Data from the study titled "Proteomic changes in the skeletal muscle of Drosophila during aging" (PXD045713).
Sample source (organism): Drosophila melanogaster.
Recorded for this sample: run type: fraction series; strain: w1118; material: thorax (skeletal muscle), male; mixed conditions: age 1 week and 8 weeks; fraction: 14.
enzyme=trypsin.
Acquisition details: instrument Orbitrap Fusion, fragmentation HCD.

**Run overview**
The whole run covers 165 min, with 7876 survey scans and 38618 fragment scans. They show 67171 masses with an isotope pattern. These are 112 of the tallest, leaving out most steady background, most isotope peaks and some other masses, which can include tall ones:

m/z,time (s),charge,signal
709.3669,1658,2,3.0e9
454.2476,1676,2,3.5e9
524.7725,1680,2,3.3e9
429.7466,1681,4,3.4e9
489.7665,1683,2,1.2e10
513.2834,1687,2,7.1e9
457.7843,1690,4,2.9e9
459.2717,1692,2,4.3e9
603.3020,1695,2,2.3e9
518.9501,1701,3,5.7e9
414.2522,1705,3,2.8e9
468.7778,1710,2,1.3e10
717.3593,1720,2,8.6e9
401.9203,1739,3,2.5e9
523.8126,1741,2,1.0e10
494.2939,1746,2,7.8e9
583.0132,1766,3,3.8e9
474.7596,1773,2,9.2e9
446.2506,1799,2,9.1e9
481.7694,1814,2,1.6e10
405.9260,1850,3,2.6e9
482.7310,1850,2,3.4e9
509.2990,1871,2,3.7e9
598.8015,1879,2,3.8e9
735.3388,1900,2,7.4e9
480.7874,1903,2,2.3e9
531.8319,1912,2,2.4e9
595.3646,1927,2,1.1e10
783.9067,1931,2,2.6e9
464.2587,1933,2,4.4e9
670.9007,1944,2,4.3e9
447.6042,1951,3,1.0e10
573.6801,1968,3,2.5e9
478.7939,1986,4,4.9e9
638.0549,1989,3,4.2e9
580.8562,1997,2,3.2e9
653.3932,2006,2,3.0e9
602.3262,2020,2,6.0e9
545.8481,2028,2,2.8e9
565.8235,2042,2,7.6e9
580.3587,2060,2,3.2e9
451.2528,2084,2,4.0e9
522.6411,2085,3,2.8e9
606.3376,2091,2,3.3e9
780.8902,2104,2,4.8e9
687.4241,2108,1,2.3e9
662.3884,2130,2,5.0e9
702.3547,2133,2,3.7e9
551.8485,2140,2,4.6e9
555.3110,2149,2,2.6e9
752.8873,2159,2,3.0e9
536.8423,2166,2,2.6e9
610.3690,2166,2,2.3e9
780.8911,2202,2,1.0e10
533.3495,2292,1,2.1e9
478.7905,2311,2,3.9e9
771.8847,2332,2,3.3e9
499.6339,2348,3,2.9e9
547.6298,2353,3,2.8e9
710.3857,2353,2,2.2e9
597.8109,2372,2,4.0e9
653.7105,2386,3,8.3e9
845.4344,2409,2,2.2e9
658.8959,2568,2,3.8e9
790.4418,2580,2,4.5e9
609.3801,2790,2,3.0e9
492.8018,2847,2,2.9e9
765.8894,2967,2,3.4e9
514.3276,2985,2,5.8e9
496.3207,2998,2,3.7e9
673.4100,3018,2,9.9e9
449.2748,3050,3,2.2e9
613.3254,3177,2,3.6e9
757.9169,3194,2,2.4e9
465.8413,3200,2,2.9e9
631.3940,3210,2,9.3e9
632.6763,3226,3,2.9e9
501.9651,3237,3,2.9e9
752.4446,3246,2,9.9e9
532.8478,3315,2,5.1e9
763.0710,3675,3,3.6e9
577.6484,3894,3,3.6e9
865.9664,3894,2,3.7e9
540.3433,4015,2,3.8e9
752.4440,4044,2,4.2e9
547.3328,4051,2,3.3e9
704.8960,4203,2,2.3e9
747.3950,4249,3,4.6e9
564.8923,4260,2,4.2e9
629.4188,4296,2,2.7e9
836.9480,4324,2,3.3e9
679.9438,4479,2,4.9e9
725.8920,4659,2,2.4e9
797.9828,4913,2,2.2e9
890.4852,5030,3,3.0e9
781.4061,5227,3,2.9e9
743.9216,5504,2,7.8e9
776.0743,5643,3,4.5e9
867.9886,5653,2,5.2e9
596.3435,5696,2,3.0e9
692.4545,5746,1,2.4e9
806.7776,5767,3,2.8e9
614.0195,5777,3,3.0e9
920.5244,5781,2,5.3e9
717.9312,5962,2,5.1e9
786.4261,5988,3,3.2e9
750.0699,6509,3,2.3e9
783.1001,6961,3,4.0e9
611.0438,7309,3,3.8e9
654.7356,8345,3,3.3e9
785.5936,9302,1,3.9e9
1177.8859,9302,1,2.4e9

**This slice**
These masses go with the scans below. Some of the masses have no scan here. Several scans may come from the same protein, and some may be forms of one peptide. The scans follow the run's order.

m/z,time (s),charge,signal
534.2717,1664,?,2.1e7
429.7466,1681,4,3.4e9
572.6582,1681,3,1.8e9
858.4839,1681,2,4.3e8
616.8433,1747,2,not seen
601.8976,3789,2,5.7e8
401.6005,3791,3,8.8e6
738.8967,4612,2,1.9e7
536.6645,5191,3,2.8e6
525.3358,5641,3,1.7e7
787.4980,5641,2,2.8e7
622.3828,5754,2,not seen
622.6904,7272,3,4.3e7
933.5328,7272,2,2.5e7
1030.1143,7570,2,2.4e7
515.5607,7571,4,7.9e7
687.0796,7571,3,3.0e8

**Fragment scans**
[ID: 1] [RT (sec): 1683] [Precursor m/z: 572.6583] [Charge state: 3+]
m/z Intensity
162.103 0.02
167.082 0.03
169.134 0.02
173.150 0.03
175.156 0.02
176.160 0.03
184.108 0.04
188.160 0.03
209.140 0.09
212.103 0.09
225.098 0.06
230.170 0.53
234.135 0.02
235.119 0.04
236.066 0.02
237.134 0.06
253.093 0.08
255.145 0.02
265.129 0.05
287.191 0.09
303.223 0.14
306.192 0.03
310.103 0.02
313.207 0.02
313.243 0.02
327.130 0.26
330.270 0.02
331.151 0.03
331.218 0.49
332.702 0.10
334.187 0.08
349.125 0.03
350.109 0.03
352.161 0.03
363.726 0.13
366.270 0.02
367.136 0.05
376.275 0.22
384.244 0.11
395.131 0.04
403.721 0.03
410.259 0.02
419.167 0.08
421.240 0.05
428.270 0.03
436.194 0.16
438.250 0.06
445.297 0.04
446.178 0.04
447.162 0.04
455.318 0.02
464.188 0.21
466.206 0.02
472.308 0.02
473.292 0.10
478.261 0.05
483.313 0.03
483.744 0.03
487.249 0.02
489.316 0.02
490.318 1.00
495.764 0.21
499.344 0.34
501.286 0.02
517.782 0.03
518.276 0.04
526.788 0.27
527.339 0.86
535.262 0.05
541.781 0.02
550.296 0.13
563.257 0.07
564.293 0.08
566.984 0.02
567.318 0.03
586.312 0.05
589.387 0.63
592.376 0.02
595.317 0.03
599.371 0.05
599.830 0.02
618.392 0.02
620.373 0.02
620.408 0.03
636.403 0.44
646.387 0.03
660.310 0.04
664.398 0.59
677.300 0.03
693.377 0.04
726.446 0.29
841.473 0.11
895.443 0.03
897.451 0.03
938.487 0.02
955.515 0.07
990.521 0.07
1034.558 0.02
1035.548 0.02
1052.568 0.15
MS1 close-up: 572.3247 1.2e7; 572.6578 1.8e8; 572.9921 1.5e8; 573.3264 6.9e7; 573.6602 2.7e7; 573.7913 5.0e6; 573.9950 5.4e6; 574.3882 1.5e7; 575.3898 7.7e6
Peak labels: {"376.275": "y1", "490.318": "y2", "589.387": "y3", "726.446": "y4", "363.726": "y4++", "841.473": "y5", "421.240": "y5++", "955.515": "y6", "478.261": "y6++", "1052.568": "y7", "526.788": "y7++", "595.317": "y8++", "693.377": "y10++", "331.218": "b1", "428.270": "b2", "527.339": "b3", "664.398": "b4", "332.702": "b4++", "438.250": "b6++", "990.521": "b7", "495.764": "b7++", "564.293": "b8++", "472.308": "y2-H2O", "473.292": "y2-NH3", "938.487": "y6-NH3", "1034.558": "y7-H2O", "1035.548": "y7-NH3", "517.782": "y7-H2O++", "518.276": "y7-NH3++", "586.312": "y8-H2O++", "410.259": "b2-H2O", "646.387": "b4-H2O", "487.249": "b7-NH3++", "303.223": "a1", "499.344": "a3", "636.403": "a4", "566.984": "precursor-NH3+++", "184.108": "int. PN-CO", "209.140": "int. VH-CO", "212.103": "int. PN", "225.098": "int. DH-CO", "235.119": "int. HP", "237.134": "int. VH", "253.093": "int. DH", "327.130": "int. PND", "334.187": "int. PVH", "352.161": "int. DHV", "367.136": "int. NDH", "464.188": "int. HPND", "466.206": "int. NDHV", "563.257": "int. PNDHV", "660.310": "int. PVHPND", "677.300": "int. PNDHVN", "230.170": "tag ion", "567.318": "precursor-NH3+++ isotope"}
Putative IDs:
1. [TMT6plex]-TPVHPNDHVNK[TMT6plex] - near certain

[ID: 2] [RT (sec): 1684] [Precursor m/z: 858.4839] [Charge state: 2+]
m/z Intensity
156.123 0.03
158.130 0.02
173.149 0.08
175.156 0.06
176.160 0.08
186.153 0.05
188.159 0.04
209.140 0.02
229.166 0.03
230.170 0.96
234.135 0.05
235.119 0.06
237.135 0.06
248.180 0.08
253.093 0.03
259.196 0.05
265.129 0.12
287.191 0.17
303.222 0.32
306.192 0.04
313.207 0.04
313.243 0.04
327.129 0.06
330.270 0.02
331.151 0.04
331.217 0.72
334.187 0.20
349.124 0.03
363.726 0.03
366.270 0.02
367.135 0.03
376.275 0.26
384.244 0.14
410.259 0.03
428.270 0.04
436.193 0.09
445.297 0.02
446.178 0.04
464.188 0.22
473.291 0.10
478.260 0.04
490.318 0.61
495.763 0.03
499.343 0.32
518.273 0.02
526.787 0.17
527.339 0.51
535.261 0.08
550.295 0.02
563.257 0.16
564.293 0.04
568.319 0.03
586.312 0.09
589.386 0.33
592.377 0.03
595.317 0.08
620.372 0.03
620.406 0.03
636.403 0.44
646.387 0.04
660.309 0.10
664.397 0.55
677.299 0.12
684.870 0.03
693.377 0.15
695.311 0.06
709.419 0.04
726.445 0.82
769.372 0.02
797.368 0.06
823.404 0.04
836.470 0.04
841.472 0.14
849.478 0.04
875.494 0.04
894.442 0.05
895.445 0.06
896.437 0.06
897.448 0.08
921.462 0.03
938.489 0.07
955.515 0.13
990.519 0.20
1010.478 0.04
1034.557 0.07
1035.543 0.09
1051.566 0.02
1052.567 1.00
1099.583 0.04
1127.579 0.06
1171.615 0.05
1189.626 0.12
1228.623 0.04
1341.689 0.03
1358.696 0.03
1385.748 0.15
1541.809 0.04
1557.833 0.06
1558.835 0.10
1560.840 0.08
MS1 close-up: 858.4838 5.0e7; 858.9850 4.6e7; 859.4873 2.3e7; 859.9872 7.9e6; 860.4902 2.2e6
The same neutral mass as scan 1, at another charge and at about the same time. The peaks in common include that scan's y4, y5, y6, y6++, y7, y7++, y8++ and y10++.
Peak labels: {"376.275": "y1", "490.318": "y2", "589.386": "y3", "726.445": "y4", "841.472": "y5", "955.515": "y6", "478.260": "y6++", "1052.567": "y7", "526.787": "y7++", "1189.626": "y8", "595.317": "y8++", "1385.748": "y10", "693.377": "y10++", "331.217": "b1", "428.270": "b2", "527.339": "b3", "664.397": "b4", "875.494": "b6", "990.519": "b7", "495.763": "b7++", "1127.579": "b8", "564.293": "b8++", "473.291": "y2-NH3", "709.419": "y4-NH3", "938.489": "y6-NH3", "1034.557": "y7-H2O", "1035.543": "y7-NH3", "518.273": "y7-NH3++", "1171.615": "y8-H2O", "586.312": "y8-H2O++", "684.870": "y10-NH3++", "410.259": "b2-H2O", "646.387": "b4-H2O", "303.222": "a1", "499.343": "a3", "636.403": "a4", "1099.583": "a8", "849.478": "precursor-H2O++", "209.140": "int. VH-CO", "235.119": "int. HP", "237.135": "int. VH", "253.093": "int. DH", "327.129": "int. PND", "334.187": "int. PVH", "367.135": "int. NDH", "464.188": "int. HPND", "563.257": "int. PNDHV", "660.309": "int. PVHPND", "677.299": "int. PNDHVN", "230.170": "tag ion"}
Putative IDs:
1. [TMT6plex]-TPVHPNDHVNK[TMT6plex] - near certain

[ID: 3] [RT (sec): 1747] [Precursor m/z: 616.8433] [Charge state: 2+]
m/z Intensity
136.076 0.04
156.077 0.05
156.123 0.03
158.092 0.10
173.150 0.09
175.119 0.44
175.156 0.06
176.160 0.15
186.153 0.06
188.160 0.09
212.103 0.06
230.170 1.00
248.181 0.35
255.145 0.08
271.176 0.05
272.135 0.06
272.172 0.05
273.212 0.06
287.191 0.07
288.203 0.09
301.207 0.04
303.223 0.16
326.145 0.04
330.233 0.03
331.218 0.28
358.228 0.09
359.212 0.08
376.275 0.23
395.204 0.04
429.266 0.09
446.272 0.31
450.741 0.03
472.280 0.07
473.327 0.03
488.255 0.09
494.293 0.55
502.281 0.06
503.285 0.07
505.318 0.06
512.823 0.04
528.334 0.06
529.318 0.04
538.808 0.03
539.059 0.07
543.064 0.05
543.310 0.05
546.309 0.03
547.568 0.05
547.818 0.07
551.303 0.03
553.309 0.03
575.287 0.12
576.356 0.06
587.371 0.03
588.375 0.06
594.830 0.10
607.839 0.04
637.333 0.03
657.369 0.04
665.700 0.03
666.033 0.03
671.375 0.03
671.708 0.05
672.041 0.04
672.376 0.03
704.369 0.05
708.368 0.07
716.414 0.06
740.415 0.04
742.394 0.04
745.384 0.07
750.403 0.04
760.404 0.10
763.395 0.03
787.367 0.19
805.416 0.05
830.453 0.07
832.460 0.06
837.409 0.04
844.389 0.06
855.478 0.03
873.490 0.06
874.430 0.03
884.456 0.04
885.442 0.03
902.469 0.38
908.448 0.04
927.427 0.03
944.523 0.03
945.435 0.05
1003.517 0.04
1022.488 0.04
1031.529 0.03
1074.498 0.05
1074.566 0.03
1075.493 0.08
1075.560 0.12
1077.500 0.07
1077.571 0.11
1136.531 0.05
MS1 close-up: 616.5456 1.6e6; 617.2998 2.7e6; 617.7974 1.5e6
Peak labels: {"175.119": "y1", "704.369": "y7", "805.416": "y8", "902.469": "y9", "331.218": "b1", "529.318": "b3", "760.404": "b6", "873.490": "b7", "944.523": "b8", "158.092": "y1-NH3", "272.135": "y2-NH3", "884.456": "y9-H2O", "885.442": "y9-NH3", "742.394": "b6-H2O", "855.478": "b7-H2O", "303.223": "a1", "607.839": "precursor-H2O++", "230.170": "tag ion"}
Putative IDs:
1. [TMT6plex]-TPTGSSLANR - very likely

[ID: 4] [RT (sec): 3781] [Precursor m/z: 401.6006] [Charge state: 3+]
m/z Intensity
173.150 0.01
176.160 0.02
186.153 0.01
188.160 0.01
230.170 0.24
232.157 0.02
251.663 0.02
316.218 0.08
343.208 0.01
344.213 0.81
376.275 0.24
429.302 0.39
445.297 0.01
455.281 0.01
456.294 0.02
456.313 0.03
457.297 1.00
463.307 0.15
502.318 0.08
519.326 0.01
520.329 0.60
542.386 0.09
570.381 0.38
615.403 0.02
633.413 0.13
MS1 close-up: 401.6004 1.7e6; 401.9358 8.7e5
Peak labels: {"376.275": "y1", "463.307": "y2", "232.157": "y2++", "520.329": "y3", "633.413": "y4", "344.213": "b1", "457.297": "b2", "570.381": "b3", "445.297": "y2-H2O", "502.318": "y3-H2O", "251.663": "y3-H2O++", "615.403": "y4-H2O", "316.218": "a1", "429.302": "a2", "542.386": "a3", "230.170": "tag ion"}
Putative IDs:
1. [TMT6plex]-NLLIGSK[TMT6plex] - near certain

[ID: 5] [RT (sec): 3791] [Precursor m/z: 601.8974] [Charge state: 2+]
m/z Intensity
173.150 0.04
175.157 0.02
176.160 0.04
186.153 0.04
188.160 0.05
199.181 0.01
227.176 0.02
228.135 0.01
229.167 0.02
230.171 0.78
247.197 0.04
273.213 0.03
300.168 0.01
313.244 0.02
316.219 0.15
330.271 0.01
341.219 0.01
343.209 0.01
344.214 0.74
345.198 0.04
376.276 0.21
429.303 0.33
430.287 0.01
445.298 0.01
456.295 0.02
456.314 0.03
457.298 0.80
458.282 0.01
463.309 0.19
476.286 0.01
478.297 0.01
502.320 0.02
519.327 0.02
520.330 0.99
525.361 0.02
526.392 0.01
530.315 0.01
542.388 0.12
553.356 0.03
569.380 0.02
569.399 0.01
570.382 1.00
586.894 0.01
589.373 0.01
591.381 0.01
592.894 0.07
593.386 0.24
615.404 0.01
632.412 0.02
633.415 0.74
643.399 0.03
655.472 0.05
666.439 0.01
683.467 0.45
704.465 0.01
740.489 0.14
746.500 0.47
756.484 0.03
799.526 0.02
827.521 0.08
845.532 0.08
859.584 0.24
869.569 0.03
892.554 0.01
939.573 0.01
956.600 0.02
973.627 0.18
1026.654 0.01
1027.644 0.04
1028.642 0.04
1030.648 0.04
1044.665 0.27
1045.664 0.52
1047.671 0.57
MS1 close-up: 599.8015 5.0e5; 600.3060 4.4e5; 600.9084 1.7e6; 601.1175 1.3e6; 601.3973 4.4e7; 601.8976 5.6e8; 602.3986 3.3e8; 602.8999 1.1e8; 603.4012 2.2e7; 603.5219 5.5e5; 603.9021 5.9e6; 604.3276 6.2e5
Same neutral mass as scan 4, in a different charge state and at about the same time. Shared peaks include that scan's b1, b2, b3, y1, y2, y3 and y4.
Peak labels: {"376.276": "y1", "463.309": "y2", "520.330": "y3", "633.415": "y4", "746.500": "y5", "859.584": "y6", "344.214": "b1", "457.298": "b2", "570.382": "b3", "683.467": "b4", "740.489": "b5", "827.521": "b6", "445.298": "y2-H2O", "502.320": "y3-H2O", "615.404": "y4-H2O", "553.356": "b3-NH3", "666.439": "b4-NH3", "316.219": "a1", "429.303": "a2", "542.388": "a3", "655.472": "a4", "799.526": "a6", "592.894": "precursor-H2O++", "593.386": "precursor-NH3++", "199.181": "int. LL-CO", "227.176": "int. LL", "230.171": "tag ion"}
Putative IDs:
1. [TMT6plex]-NLLIGSK[TMT6plex] - near certain

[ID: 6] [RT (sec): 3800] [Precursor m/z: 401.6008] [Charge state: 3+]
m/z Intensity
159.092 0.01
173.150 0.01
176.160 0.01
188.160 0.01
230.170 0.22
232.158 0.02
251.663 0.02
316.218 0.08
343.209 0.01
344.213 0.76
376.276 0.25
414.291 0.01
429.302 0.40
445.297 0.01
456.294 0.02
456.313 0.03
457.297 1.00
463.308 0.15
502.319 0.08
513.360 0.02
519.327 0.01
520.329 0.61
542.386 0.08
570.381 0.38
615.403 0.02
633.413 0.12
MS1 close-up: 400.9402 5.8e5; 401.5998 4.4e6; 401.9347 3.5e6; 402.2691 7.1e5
Same neutral mass as scan 5, in a different charge state and at about the same time. Recurring here: that scan's b1, b2, b3, y1, y2, y3 and y4.
Peak labels: {"376.276": "y1", "463.308": "y2", "232.158": "y2++", "520.329": "y3", "633.413": "y4", "344.213": "b1", "457.297": "b2", "570.381": "b3", "445.297": "y2-H2O", "502.319": "y3-H2O", "251.663": "y3-H2O++", "615.403": "y4-H2O", "316.218": "a1", "429.302": "a2", "542.386": "a3", "230.170": "tag ion"}
Putative IDs:
1. [TMT6plex]-NLLIGSK[TMT6plex] - near certain

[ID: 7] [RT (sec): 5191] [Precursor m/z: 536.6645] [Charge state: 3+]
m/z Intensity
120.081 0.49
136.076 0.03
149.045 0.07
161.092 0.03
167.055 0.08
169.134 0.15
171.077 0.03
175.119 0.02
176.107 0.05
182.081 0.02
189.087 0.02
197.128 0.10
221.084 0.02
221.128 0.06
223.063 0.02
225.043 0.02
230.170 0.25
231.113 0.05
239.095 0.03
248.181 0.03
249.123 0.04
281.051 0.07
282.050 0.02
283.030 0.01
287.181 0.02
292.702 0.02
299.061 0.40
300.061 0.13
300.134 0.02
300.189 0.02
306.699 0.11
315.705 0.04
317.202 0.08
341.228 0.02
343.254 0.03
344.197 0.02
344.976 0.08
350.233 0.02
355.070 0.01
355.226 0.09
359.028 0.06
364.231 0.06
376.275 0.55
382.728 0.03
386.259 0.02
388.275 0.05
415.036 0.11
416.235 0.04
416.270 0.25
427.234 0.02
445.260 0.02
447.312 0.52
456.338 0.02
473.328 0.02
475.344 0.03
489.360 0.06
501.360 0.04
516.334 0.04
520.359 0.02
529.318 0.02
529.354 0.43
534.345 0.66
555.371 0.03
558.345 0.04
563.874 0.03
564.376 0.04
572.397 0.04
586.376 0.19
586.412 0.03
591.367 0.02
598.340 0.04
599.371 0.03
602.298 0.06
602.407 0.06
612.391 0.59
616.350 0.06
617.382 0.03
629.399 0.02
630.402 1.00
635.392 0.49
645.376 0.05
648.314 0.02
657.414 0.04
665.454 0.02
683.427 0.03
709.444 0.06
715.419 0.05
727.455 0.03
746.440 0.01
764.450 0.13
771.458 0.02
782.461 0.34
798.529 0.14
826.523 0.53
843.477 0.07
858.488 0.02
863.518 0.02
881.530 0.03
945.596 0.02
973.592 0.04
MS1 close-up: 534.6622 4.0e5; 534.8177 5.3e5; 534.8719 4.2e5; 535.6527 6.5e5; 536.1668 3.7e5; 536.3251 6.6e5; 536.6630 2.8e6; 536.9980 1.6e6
Peak labels: {"376.275": "y1", "447.312": "y2", "534.345": "y3", "635.392": "y4", "782.461": "y5", "881.530": "y6", "317.202": "b1", "416.270": "b2", "529.354": "b3", "630.402": "b4", "727.455": "b5", "826.523": "b6", "973.592": "b7", "516.334": "y3-H2O", "617.382": "y4-H2O", "764.450": "y5-H2O", "382.728": "y5-H2O++", "863.518": "y6-H2O", "612.391": "b4-H2O", "709.444": "b5-H2O", "388.275": "a2", "501.360": "a3", "602.407": "a4", "798.529": "a6", "945.596": "a7", "161.092": "int. TS-CO", "169.134": "int. PV-CO", "171.077": "int. TS-H2O", "189.087": "int. TS", "197.128": "int. PV", "221.128": "int. FT-CO", "231.113": "int. FT-H2O", "249.123": "int. FT", "344.197": "int. PVF", "120.081": "imm. F", "230.170": "tag ion"}
Putative IDs:
1. [TMT6plex]-SVLTPVFTSAK[TMT6plex] - near certain

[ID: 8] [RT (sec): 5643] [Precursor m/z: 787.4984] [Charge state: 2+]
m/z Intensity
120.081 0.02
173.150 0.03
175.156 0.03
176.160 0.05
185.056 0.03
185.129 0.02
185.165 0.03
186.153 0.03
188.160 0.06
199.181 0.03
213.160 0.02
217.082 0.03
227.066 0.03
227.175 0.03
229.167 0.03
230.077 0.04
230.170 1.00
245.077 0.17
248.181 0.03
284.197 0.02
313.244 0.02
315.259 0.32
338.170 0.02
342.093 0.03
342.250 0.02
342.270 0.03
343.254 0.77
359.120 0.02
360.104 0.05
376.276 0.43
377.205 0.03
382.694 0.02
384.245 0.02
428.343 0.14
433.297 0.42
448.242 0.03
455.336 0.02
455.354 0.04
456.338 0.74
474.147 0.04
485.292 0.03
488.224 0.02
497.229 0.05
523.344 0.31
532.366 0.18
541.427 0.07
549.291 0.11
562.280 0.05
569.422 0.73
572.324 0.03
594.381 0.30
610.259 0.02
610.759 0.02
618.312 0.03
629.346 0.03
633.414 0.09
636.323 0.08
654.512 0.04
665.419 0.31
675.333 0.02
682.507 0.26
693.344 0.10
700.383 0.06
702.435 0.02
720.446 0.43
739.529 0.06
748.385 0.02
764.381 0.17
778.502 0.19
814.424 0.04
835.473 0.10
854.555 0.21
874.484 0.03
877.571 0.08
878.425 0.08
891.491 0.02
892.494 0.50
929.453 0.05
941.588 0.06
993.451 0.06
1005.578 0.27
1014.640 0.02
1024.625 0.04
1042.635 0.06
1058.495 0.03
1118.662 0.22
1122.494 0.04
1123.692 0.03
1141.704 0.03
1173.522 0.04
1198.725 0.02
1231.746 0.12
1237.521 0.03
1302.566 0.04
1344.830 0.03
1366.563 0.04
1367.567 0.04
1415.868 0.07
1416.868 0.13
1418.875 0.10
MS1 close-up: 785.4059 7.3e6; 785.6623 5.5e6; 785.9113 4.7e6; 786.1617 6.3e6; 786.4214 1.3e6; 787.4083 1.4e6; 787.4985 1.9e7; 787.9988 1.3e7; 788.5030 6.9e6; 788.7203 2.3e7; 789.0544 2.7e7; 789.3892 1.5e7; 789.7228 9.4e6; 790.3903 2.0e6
Peak labels: {"376.276": "y1", "433.297": "y2", "532.366": "y3", "633.414": "y4", "720.446": "y5", "835.473": "y6", "892.494": "y7", "1005.578": "y8", "1118.662": "y9", "1231.746": "y10", "343.254": "b1", "456.338": "b2", "569.422": "b3", "682.507": "b4", "739.529": "b5", "854.555": "b6", "941.588": "b7", "1042.635": "b8", "1141.704": "b9", "1198.725": "b10", "702.435": "y5-H2O", "874.484": "y7-H2O", "1024.625": "b8-H2O", "1123.692": "b9-H2O", "315.259": "a1", "428.343": "a2", "541.427": "a3", "654.512": "a4", "1014.640": "a8", "778.502": "precursor-H2O++", "199.181": "int. IL-CO", "227.175": "int. IL", "284.197": "int. LIG", "230.170": "tag ion"}
Putative IDs:
1. [TMT6plex]-LILIGDSTVGK[TMT6plex] - near certain

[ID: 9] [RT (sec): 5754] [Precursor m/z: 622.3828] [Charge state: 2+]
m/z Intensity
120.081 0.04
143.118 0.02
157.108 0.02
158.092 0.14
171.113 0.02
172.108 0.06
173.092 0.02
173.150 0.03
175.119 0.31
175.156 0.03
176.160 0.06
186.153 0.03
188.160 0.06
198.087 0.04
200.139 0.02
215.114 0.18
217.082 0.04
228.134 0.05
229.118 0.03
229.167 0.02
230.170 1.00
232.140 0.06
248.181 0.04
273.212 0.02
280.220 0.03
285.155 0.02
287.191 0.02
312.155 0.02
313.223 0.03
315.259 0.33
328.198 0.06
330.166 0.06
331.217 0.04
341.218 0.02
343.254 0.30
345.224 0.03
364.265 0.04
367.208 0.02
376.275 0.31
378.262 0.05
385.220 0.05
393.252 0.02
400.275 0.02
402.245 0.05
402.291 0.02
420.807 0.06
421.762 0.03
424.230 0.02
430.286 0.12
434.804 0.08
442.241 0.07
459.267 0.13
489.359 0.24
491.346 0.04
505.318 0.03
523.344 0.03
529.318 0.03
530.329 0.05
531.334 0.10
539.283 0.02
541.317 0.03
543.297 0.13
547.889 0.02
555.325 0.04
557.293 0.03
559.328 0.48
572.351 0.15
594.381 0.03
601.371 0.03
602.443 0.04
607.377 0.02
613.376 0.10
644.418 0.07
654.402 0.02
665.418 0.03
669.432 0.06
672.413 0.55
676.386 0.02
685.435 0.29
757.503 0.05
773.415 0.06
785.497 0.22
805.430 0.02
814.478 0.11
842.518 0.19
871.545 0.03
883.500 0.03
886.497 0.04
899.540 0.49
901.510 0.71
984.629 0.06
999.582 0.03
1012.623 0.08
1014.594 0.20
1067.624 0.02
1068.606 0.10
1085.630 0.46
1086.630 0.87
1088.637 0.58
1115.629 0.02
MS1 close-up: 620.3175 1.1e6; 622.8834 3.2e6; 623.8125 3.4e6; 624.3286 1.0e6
Peak labels: {"175.119": "y1", "232.140": "y2", "345.224": "y3", "402.245": "y4", "459.267": "y5", "572.351": "y6", "685.435": "y7", "814.478": "y8", "901.510": "y9", "343.254": "b1", "430.286": "b2", "559.328": "b3", "672.413": "b4", "785.497": "b5", "842.518": "b6", "899.540": "b7", "1012.623": "b8", "157.108": "y1-H2O", "158.092": "y1-NH3", "215.114": "y2-NH3", "328.198": "y3-NH3", "385.220": "y4-NH3", "442.241": "y5-NH3", "555.325": "y6-NH3", "883.500": "y9-H2O", "541.317": "b3-H2O", "654.402": "b4-H2O", "315.259": "a1", "402.291": "a2", "531.334": "a3", "644.418": "a4", "757.503": "a5", "871.545": "a7", "984.629": "a8", "613.376": "precursor-H2O++", "143.118": "int. LG-CO", "171.113": "int. LG", "217.082": "int. SE", "228.134": "int. LGG", "285.155": "int. GGLG", "312.155": "int. SEL-H2O", "330.166": "int. SEL", "341.218": "int. LLGG", "230.170": "tag ion"}
Putative IDs:
1. [TMT6plex]-ISELLGGLGR - near certain

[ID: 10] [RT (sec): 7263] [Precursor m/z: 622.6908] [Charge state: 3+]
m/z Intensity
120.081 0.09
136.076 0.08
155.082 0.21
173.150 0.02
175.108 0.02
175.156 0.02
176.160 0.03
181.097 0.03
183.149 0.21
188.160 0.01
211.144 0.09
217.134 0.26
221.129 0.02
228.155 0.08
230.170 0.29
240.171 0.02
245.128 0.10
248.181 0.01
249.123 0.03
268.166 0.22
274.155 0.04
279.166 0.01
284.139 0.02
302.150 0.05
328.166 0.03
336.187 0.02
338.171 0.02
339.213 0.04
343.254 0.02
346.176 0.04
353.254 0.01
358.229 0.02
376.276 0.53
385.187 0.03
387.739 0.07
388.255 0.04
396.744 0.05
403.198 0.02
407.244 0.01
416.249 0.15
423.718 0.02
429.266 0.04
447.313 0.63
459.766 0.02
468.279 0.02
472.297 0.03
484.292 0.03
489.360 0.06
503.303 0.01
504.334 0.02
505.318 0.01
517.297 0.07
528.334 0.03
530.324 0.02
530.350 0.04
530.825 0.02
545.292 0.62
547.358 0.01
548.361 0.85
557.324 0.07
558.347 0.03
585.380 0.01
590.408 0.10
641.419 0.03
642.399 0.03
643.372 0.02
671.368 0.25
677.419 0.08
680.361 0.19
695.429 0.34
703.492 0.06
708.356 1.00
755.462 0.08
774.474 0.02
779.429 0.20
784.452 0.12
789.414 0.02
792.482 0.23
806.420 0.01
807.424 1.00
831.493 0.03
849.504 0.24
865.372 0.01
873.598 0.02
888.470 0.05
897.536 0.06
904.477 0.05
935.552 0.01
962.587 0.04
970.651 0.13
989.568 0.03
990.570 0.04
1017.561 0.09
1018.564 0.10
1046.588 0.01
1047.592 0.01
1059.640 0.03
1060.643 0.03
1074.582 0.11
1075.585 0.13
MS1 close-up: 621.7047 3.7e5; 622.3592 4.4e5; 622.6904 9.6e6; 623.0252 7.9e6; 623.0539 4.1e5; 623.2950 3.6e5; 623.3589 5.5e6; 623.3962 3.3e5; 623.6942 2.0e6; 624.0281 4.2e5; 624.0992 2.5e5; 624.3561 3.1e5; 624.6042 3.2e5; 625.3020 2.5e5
Peak labels: {"376.276": "y1", "447.313": "y2", "548.361": "y3", "695.429": "y4", "792.482": "y5", "396.744": "y5++", "849.504": "y6", "962.587": "y7", "1059.640": "y8", "530.324": "y8++", "416.249": "b1", "545.292": "b2", "708.356": "b3", "807.424": "b4", "904.477": "b5", "1017.561": "b6", "1074.582": "b7", "530.350": "y3-H2O", "677.419": "y4-H2O", "339.213": "y4-H2O++", "774.474": "y5-H2O", "387.739": "y5-H2O++", "831.493": "y6-H2O", "789.414": "b4-H2O", "388.255": "a1", "517.297": "a2", "680.361": "a3", "779.429": "a4", "989.568": "a6", "1046.588": "a7", "155.082": "int. GP", "183.149": "int. PL-CO", "211.144": "int. PL", "217.134": "int. PF-CO", "221.129": "int. FT-CO", "245.128": "int. PF", "249.123": "int. FT", "268.166": "int. PLG", "302.150": "int. GPF", "328.166": "int. PFT-H2O", "346.176": "int. PFT", "403.198": "int. GPFT", "120.081": "imm. F", "136.076": "imm. Y", "230.170": "tag ion", "530.825": "y8++ isotope", "990.570": "a6 isotope", "1018.564": "b6 isotope", "1047.592": "a7 isotope", "1060.643": "y8 isotope", "1075.585": "b7 isotope"}
Putative IDs:
1. [TMT6plex]-WEYVPLGPFTAK[TMT6plex] - near certain

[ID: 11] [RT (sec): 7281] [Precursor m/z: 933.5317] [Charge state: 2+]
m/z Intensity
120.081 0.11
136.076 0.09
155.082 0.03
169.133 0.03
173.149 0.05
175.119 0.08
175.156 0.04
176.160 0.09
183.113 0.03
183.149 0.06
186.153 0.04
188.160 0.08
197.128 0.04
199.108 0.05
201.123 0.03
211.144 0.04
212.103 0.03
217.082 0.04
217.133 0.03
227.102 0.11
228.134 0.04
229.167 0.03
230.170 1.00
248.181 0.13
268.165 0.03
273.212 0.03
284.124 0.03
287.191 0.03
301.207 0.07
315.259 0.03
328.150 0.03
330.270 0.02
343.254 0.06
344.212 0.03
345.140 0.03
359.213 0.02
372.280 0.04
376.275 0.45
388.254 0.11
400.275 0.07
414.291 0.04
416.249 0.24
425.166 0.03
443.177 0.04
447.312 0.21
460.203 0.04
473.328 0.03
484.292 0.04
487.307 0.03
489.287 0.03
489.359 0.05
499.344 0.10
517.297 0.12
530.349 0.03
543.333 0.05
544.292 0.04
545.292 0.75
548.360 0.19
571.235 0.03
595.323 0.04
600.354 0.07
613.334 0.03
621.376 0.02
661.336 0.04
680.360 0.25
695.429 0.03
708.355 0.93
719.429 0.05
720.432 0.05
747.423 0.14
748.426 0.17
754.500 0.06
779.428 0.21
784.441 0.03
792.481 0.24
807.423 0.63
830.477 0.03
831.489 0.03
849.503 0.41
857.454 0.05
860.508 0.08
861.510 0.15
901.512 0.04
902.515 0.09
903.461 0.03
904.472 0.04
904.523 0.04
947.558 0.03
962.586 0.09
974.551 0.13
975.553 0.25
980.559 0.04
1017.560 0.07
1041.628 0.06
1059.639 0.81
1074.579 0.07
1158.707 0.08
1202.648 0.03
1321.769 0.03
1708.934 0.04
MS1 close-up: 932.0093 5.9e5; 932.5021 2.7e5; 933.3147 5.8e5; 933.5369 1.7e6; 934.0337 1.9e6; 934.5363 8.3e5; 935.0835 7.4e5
Same neutral mass as scan 10, at another charge and at about the same time. The peaks in common include that scan's y1, y2, y3, y4, y5, y6, y7 and y8.
Peak labels: {"376.275": "y1", "447.312": "y2", "548.360": "y3", "695.429": "y4", "792.481": "y5", "849.503": "y6", "962.586": "y7", "1059.639": "y8", "1158.707": "y9", "1321.769": "y10", "416.249": "b1", "545.292": "b2", "708.355": "b3", "807.423": "b4", "904.472": "b5", "1017.560": "b6", "1074.579": "b7", "530.349": "y3-H2O", "831.489": "y6-H2O", "1041.628": "y8-H2O", "388.254": "a1", "517.297": "a2", "680.360": "a3", "779.428": "a4", "155.082": "int. GP", "169.133": "int. VP-CO", "183.149": "int. PL-CO", "197.128": "int. VP", "211.144": "int. PL", "268.165": "int. PLG", "613.334": "int. PLGPFT", "120.081": "imm. F", "136.076": "imm. Y", "230.170": "tag ion"}
Putative IDs:
1. [TMT6plex]-WEYVPLGPFTAK[TMT6plex] - near certain

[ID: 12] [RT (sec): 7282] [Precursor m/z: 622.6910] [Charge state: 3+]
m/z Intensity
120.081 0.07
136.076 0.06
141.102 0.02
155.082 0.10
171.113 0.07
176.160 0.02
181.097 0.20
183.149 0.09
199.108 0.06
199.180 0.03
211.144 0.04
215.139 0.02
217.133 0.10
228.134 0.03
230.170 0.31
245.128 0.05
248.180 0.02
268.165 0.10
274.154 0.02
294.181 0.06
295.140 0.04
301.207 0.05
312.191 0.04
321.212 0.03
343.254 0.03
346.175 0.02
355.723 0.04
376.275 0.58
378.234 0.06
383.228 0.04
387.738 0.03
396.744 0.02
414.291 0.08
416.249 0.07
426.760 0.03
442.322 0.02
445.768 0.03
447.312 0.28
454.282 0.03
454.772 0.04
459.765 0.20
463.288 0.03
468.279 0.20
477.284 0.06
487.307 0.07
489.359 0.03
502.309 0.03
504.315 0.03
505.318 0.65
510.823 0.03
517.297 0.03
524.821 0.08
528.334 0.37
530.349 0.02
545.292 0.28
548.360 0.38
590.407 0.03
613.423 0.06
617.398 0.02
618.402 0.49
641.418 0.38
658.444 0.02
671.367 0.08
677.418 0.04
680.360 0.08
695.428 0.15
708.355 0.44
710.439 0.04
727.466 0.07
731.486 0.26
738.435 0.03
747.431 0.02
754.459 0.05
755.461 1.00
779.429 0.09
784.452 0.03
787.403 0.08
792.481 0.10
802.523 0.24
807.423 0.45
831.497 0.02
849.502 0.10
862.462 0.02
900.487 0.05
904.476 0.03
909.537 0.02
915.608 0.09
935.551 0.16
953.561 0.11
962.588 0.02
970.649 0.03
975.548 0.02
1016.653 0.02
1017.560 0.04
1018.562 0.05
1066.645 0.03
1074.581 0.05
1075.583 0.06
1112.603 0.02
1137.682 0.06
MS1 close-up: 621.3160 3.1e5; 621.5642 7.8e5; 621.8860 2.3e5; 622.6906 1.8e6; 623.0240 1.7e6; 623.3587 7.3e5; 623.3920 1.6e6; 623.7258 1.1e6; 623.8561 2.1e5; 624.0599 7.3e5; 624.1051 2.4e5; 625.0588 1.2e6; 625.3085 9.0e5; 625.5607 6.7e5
Same precursor as scan 10 and at about the same time. Shared peaks include scan 10's y1, y2, y3, y4, y5, y5++, y6 and y7.
Peak labels: {"376.275": "y1", "447.312": "y2", "548.360": "y3", "695.428": "y4", "792.481": "y5", "396.744": "y5++", "849.502": "y6", "962.588": "y7", "416.249": "b1", "545.292": "b2", "708.355": "b3", "807.423": "b4", "904.476": "b5", "1017.560": "b6", "1074.581": "b7", "530.349": "y3-H2O", "677.418": "y4-H2O", "387.738": "y5-H2O++", "831.497": "y6-H2O", "517.297": "a2", "680.360": "a3", "779.429": "a4", "268.165": "int. PLG", "346.175": "int. PFT", "120.081": "imm. F", "136.076": "imm. Y", "230.170": "tag ion", "1018.562": "b6 isotope", "1075.583": "b7 isotope"}
Putative IDs:
1. [TMT6plex]-WEYVPLGPFTAK[TMT6plex] - near certain
Likely co-fragmented peptide: [TMT6plex]-ALNLNPTLALIEK[TMT6plex]/3 at m/z 623.39, with b2 414.291, y2 505.318, b3 528.334, y3 618.402, b4 641.418, y4 731.486, b5 755.461, y5 802.523, y6 915.608, b7 953.561, y7 1016.653, b8 1066.645, b9 1137.682

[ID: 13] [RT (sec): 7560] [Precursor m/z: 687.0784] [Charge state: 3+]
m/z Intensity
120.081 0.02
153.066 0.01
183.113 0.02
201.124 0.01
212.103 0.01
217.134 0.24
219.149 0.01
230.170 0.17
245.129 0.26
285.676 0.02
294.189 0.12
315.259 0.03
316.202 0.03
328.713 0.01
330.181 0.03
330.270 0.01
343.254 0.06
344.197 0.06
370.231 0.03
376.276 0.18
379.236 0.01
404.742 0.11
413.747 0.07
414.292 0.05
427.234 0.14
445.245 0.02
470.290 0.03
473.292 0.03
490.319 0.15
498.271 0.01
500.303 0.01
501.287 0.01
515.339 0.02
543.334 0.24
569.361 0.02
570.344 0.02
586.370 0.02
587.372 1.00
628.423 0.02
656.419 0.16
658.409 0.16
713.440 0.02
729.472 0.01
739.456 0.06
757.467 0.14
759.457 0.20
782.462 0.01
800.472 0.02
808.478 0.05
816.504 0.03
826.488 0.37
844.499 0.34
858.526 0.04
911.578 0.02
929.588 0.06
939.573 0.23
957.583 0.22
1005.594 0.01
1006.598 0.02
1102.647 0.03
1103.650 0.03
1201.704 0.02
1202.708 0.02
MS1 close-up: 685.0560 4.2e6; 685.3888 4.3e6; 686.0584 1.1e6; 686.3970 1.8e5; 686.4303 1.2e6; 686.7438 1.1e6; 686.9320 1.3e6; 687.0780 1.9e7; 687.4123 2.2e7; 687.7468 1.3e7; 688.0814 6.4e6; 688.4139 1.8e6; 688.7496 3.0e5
Peak labels: {"376.276": "y1", "490.319": "y2", "587.372": "y3", "294.189": "y3++", "658.409": "y4", "759.457": "y5", "858.526": "y6", "1005.594": "y7", "1102.647": "y8", "343.254": "b1", "414.292": "b2", "543.334": "b3", "656.419": "b4", "757.467": "b5", "844.499": "b6", "957.583": "b7", "1201.704": "b9", "473.292": "y2-NH3", "569.361": "y3-H2O", "570.344": "y3-NH3", "285.676": "y3-NH3++", "739.456": "b5-H2O", "826.488": "b6-H2O", "939.573": "b7-H2O", "315.259": "a1", "515.339": "a3", "628.423": "a4", "729.472": "a5", "816.504": "a6", "929.588": "a7", "183.113": "int. SL-H2O", "201.124": "int. SL", "212.103": "int. PN", "217.134": "int. PF-CO", "245.129": "int. PF", "344.197": "int. PFV", "445.245": "int. SLPF", "120.081": "imm. F", "230.170": "tag ion", "1006.598": "y7 isotope", "1103.650": "y8 isotope", "1202.708": "b9 isotope"}
Putative IDs:
1. [TMT6plex]-IAELTSLPFVTAPNK[TMT6plex] - near certain

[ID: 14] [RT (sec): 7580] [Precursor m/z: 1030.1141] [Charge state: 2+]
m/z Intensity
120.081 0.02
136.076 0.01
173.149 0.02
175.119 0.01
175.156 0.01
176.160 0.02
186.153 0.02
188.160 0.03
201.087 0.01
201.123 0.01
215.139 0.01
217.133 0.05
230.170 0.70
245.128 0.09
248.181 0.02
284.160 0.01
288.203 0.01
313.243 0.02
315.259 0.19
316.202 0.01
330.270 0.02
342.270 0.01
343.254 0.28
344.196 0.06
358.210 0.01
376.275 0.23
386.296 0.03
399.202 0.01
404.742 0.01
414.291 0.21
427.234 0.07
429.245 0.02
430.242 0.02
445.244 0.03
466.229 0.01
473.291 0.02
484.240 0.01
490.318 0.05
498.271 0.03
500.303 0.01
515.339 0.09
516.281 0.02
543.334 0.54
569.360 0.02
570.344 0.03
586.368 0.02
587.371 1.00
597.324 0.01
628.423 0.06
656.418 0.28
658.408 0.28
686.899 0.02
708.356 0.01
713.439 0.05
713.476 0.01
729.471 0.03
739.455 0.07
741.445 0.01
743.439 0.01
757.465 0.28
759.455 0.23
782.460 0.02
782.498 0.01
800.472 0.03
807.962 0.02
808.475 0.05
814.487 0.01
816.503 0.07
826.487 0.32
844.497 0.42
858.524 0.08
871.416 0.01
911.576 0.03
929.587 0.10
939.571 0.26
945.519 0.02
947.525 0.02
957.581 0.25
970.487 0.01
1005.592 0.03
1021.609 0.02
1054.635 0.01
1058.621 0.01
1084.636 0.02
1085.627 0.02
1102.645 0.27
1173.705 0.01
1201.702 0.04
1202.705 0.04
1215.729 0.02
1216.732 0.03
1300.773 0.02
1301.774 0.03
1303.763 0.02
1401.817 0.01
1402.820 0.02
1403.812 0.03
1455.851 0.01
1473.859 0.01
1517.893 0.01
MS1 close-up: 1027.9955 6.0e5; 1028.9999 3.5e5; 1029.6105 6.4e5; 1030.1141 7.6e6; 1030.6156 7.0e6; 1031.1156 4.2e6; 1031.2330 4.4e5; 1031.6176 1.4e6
Same neutral mass as scan 13, in a different charge state and at about the same time. Shared peaks include scan 13's y1, y2, y3, y4, y5, y6, y7 and y8.
Peak labels: {"376.275": "y1", "490.318": "y2", "587.371": "y3", "658.408": "y4", "759.455": "y5", "858.524": "y6", "1005.592": "y7", "1102.645": "y8", "1215.729": "y9", "1403.812": "y11", "343.254": "b1", "414.291": "b2", "543.334": "b3", "656.418": "b4", "757.465": "b5", "844.497": "b6", "957.581": "b7", "1054.635": "b8", "1201.702": "b9", "1300.773": "b10", "1401.817": "b11", "473.291": "y2-NH3", "569.360": "y3-H2O", "570.344": "y3-NH3", "741.445": "y5-H2O", "1084.636": "y8-H2O", "1085.627": "y8-NH3", "739.455": "b5-H2O", "826.487": "b6-H2O", "939.571": "b7-H2O", "315.259": "a1", "386.296": "a2", "515.339": "a3", "628.423": "a4", "729.471": "a5", "816.503": "a6", "929.587": "a7", "1173.705": "a9", "1021.609": "precursor-NH3++", "201.087": "int. AE", "201.123": "int. SL", "215.139": "int. LT", "217.133": "int. PF-CO", "245.128": "int. PF", "344.196": "int. PFV", "358.210": "int. LPF", "445.244": "int. SLPF", "516.281": "int. PFVTA", "120.081": "imm. F", "230.170": "tag ion", "1202.705": "b9 isotope", "1216.732": "y9 isotope", "1301.774": "b10 isotope", "1402.820": "b11 isotope"}
Putative IDs:
1. [TMT6plex]-IAELTSLPFVTAPNK[TMT6plex] - near certain

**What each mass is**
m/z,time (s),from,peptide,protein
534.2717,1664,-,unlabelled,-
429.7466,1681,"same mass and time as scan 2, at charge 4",[TMT6plex]-TPVHPNDHVNK[TMT6plex],Fum1
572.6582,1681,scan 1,[TMT6plex]-TPVHPNDHVNK[TMT6plex],Fum1
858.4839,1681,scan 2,[TMT6plex]-TPVHPNDHVNK[TMT6plex],Fum1
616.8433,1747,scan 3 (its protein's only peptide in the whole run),[TMT6plex]-TPTGSSLANR,mxt (rests on one peptide)
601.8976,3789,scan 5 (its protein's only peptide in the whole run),[TMT6plex]-NLLIGSK[TMT6plex],RpL28 (rests on one peptide)
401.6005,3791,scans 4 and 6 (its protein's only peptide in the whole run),[TMT6plex]-NLLIGSK[TMT6plex],RpL28 (rests on one peptide)
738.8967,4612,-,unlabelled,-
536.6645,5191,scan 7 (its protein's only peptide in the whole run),[TMT6plex]-SVLTPVFTSAK[TMT6plex],Cyp9b1 (rests on one peptide)
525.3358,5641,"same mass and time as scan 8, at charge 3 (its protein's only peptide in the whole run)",[TMT6plex]-LILIGDSTVGK[TMT6plex],Rab39 (rests on one peptide)
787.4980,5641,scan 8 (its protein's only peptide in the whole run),[TMT6plex]-LILIGDSTVGK[TMT6plex],Rab39 (rests on one peptide)
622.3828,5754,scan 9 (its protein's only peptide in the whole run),[TMT6plex]-ISELLGGLGR,Pi4KIIalpha (rests on one peptide)
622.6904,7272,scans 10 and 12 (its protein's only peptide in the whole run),[TMT6plex]-WEYVPLGPFTAK[TMT6plex],Faa (rests on one peptide)
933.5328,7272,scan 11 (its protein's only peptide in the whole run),[TMT6plex]-WEYVPLGPFTAK[TMT6plex],Faa (rests on one peptide)
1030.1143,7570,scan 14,[TMT6plex]-IAELTSLPFVTAPNK[TMT6plex],Fum1
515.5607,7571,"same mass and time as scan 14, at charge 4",[TMT6plex]-IAELTSLPFVTAPNK[TMT6plex],Fum1
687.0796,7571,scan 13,[TMT6plex]-IAELTSLPFVTAPNK[TMT6plex],Fum1

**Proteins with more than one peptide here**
- Scans 1, 2, 13 and 14: 2 peptides of fumarate hydratase (Fum1, Q8SXM1). These scans cover residues 158-168 and 282-296 of its 495 residues.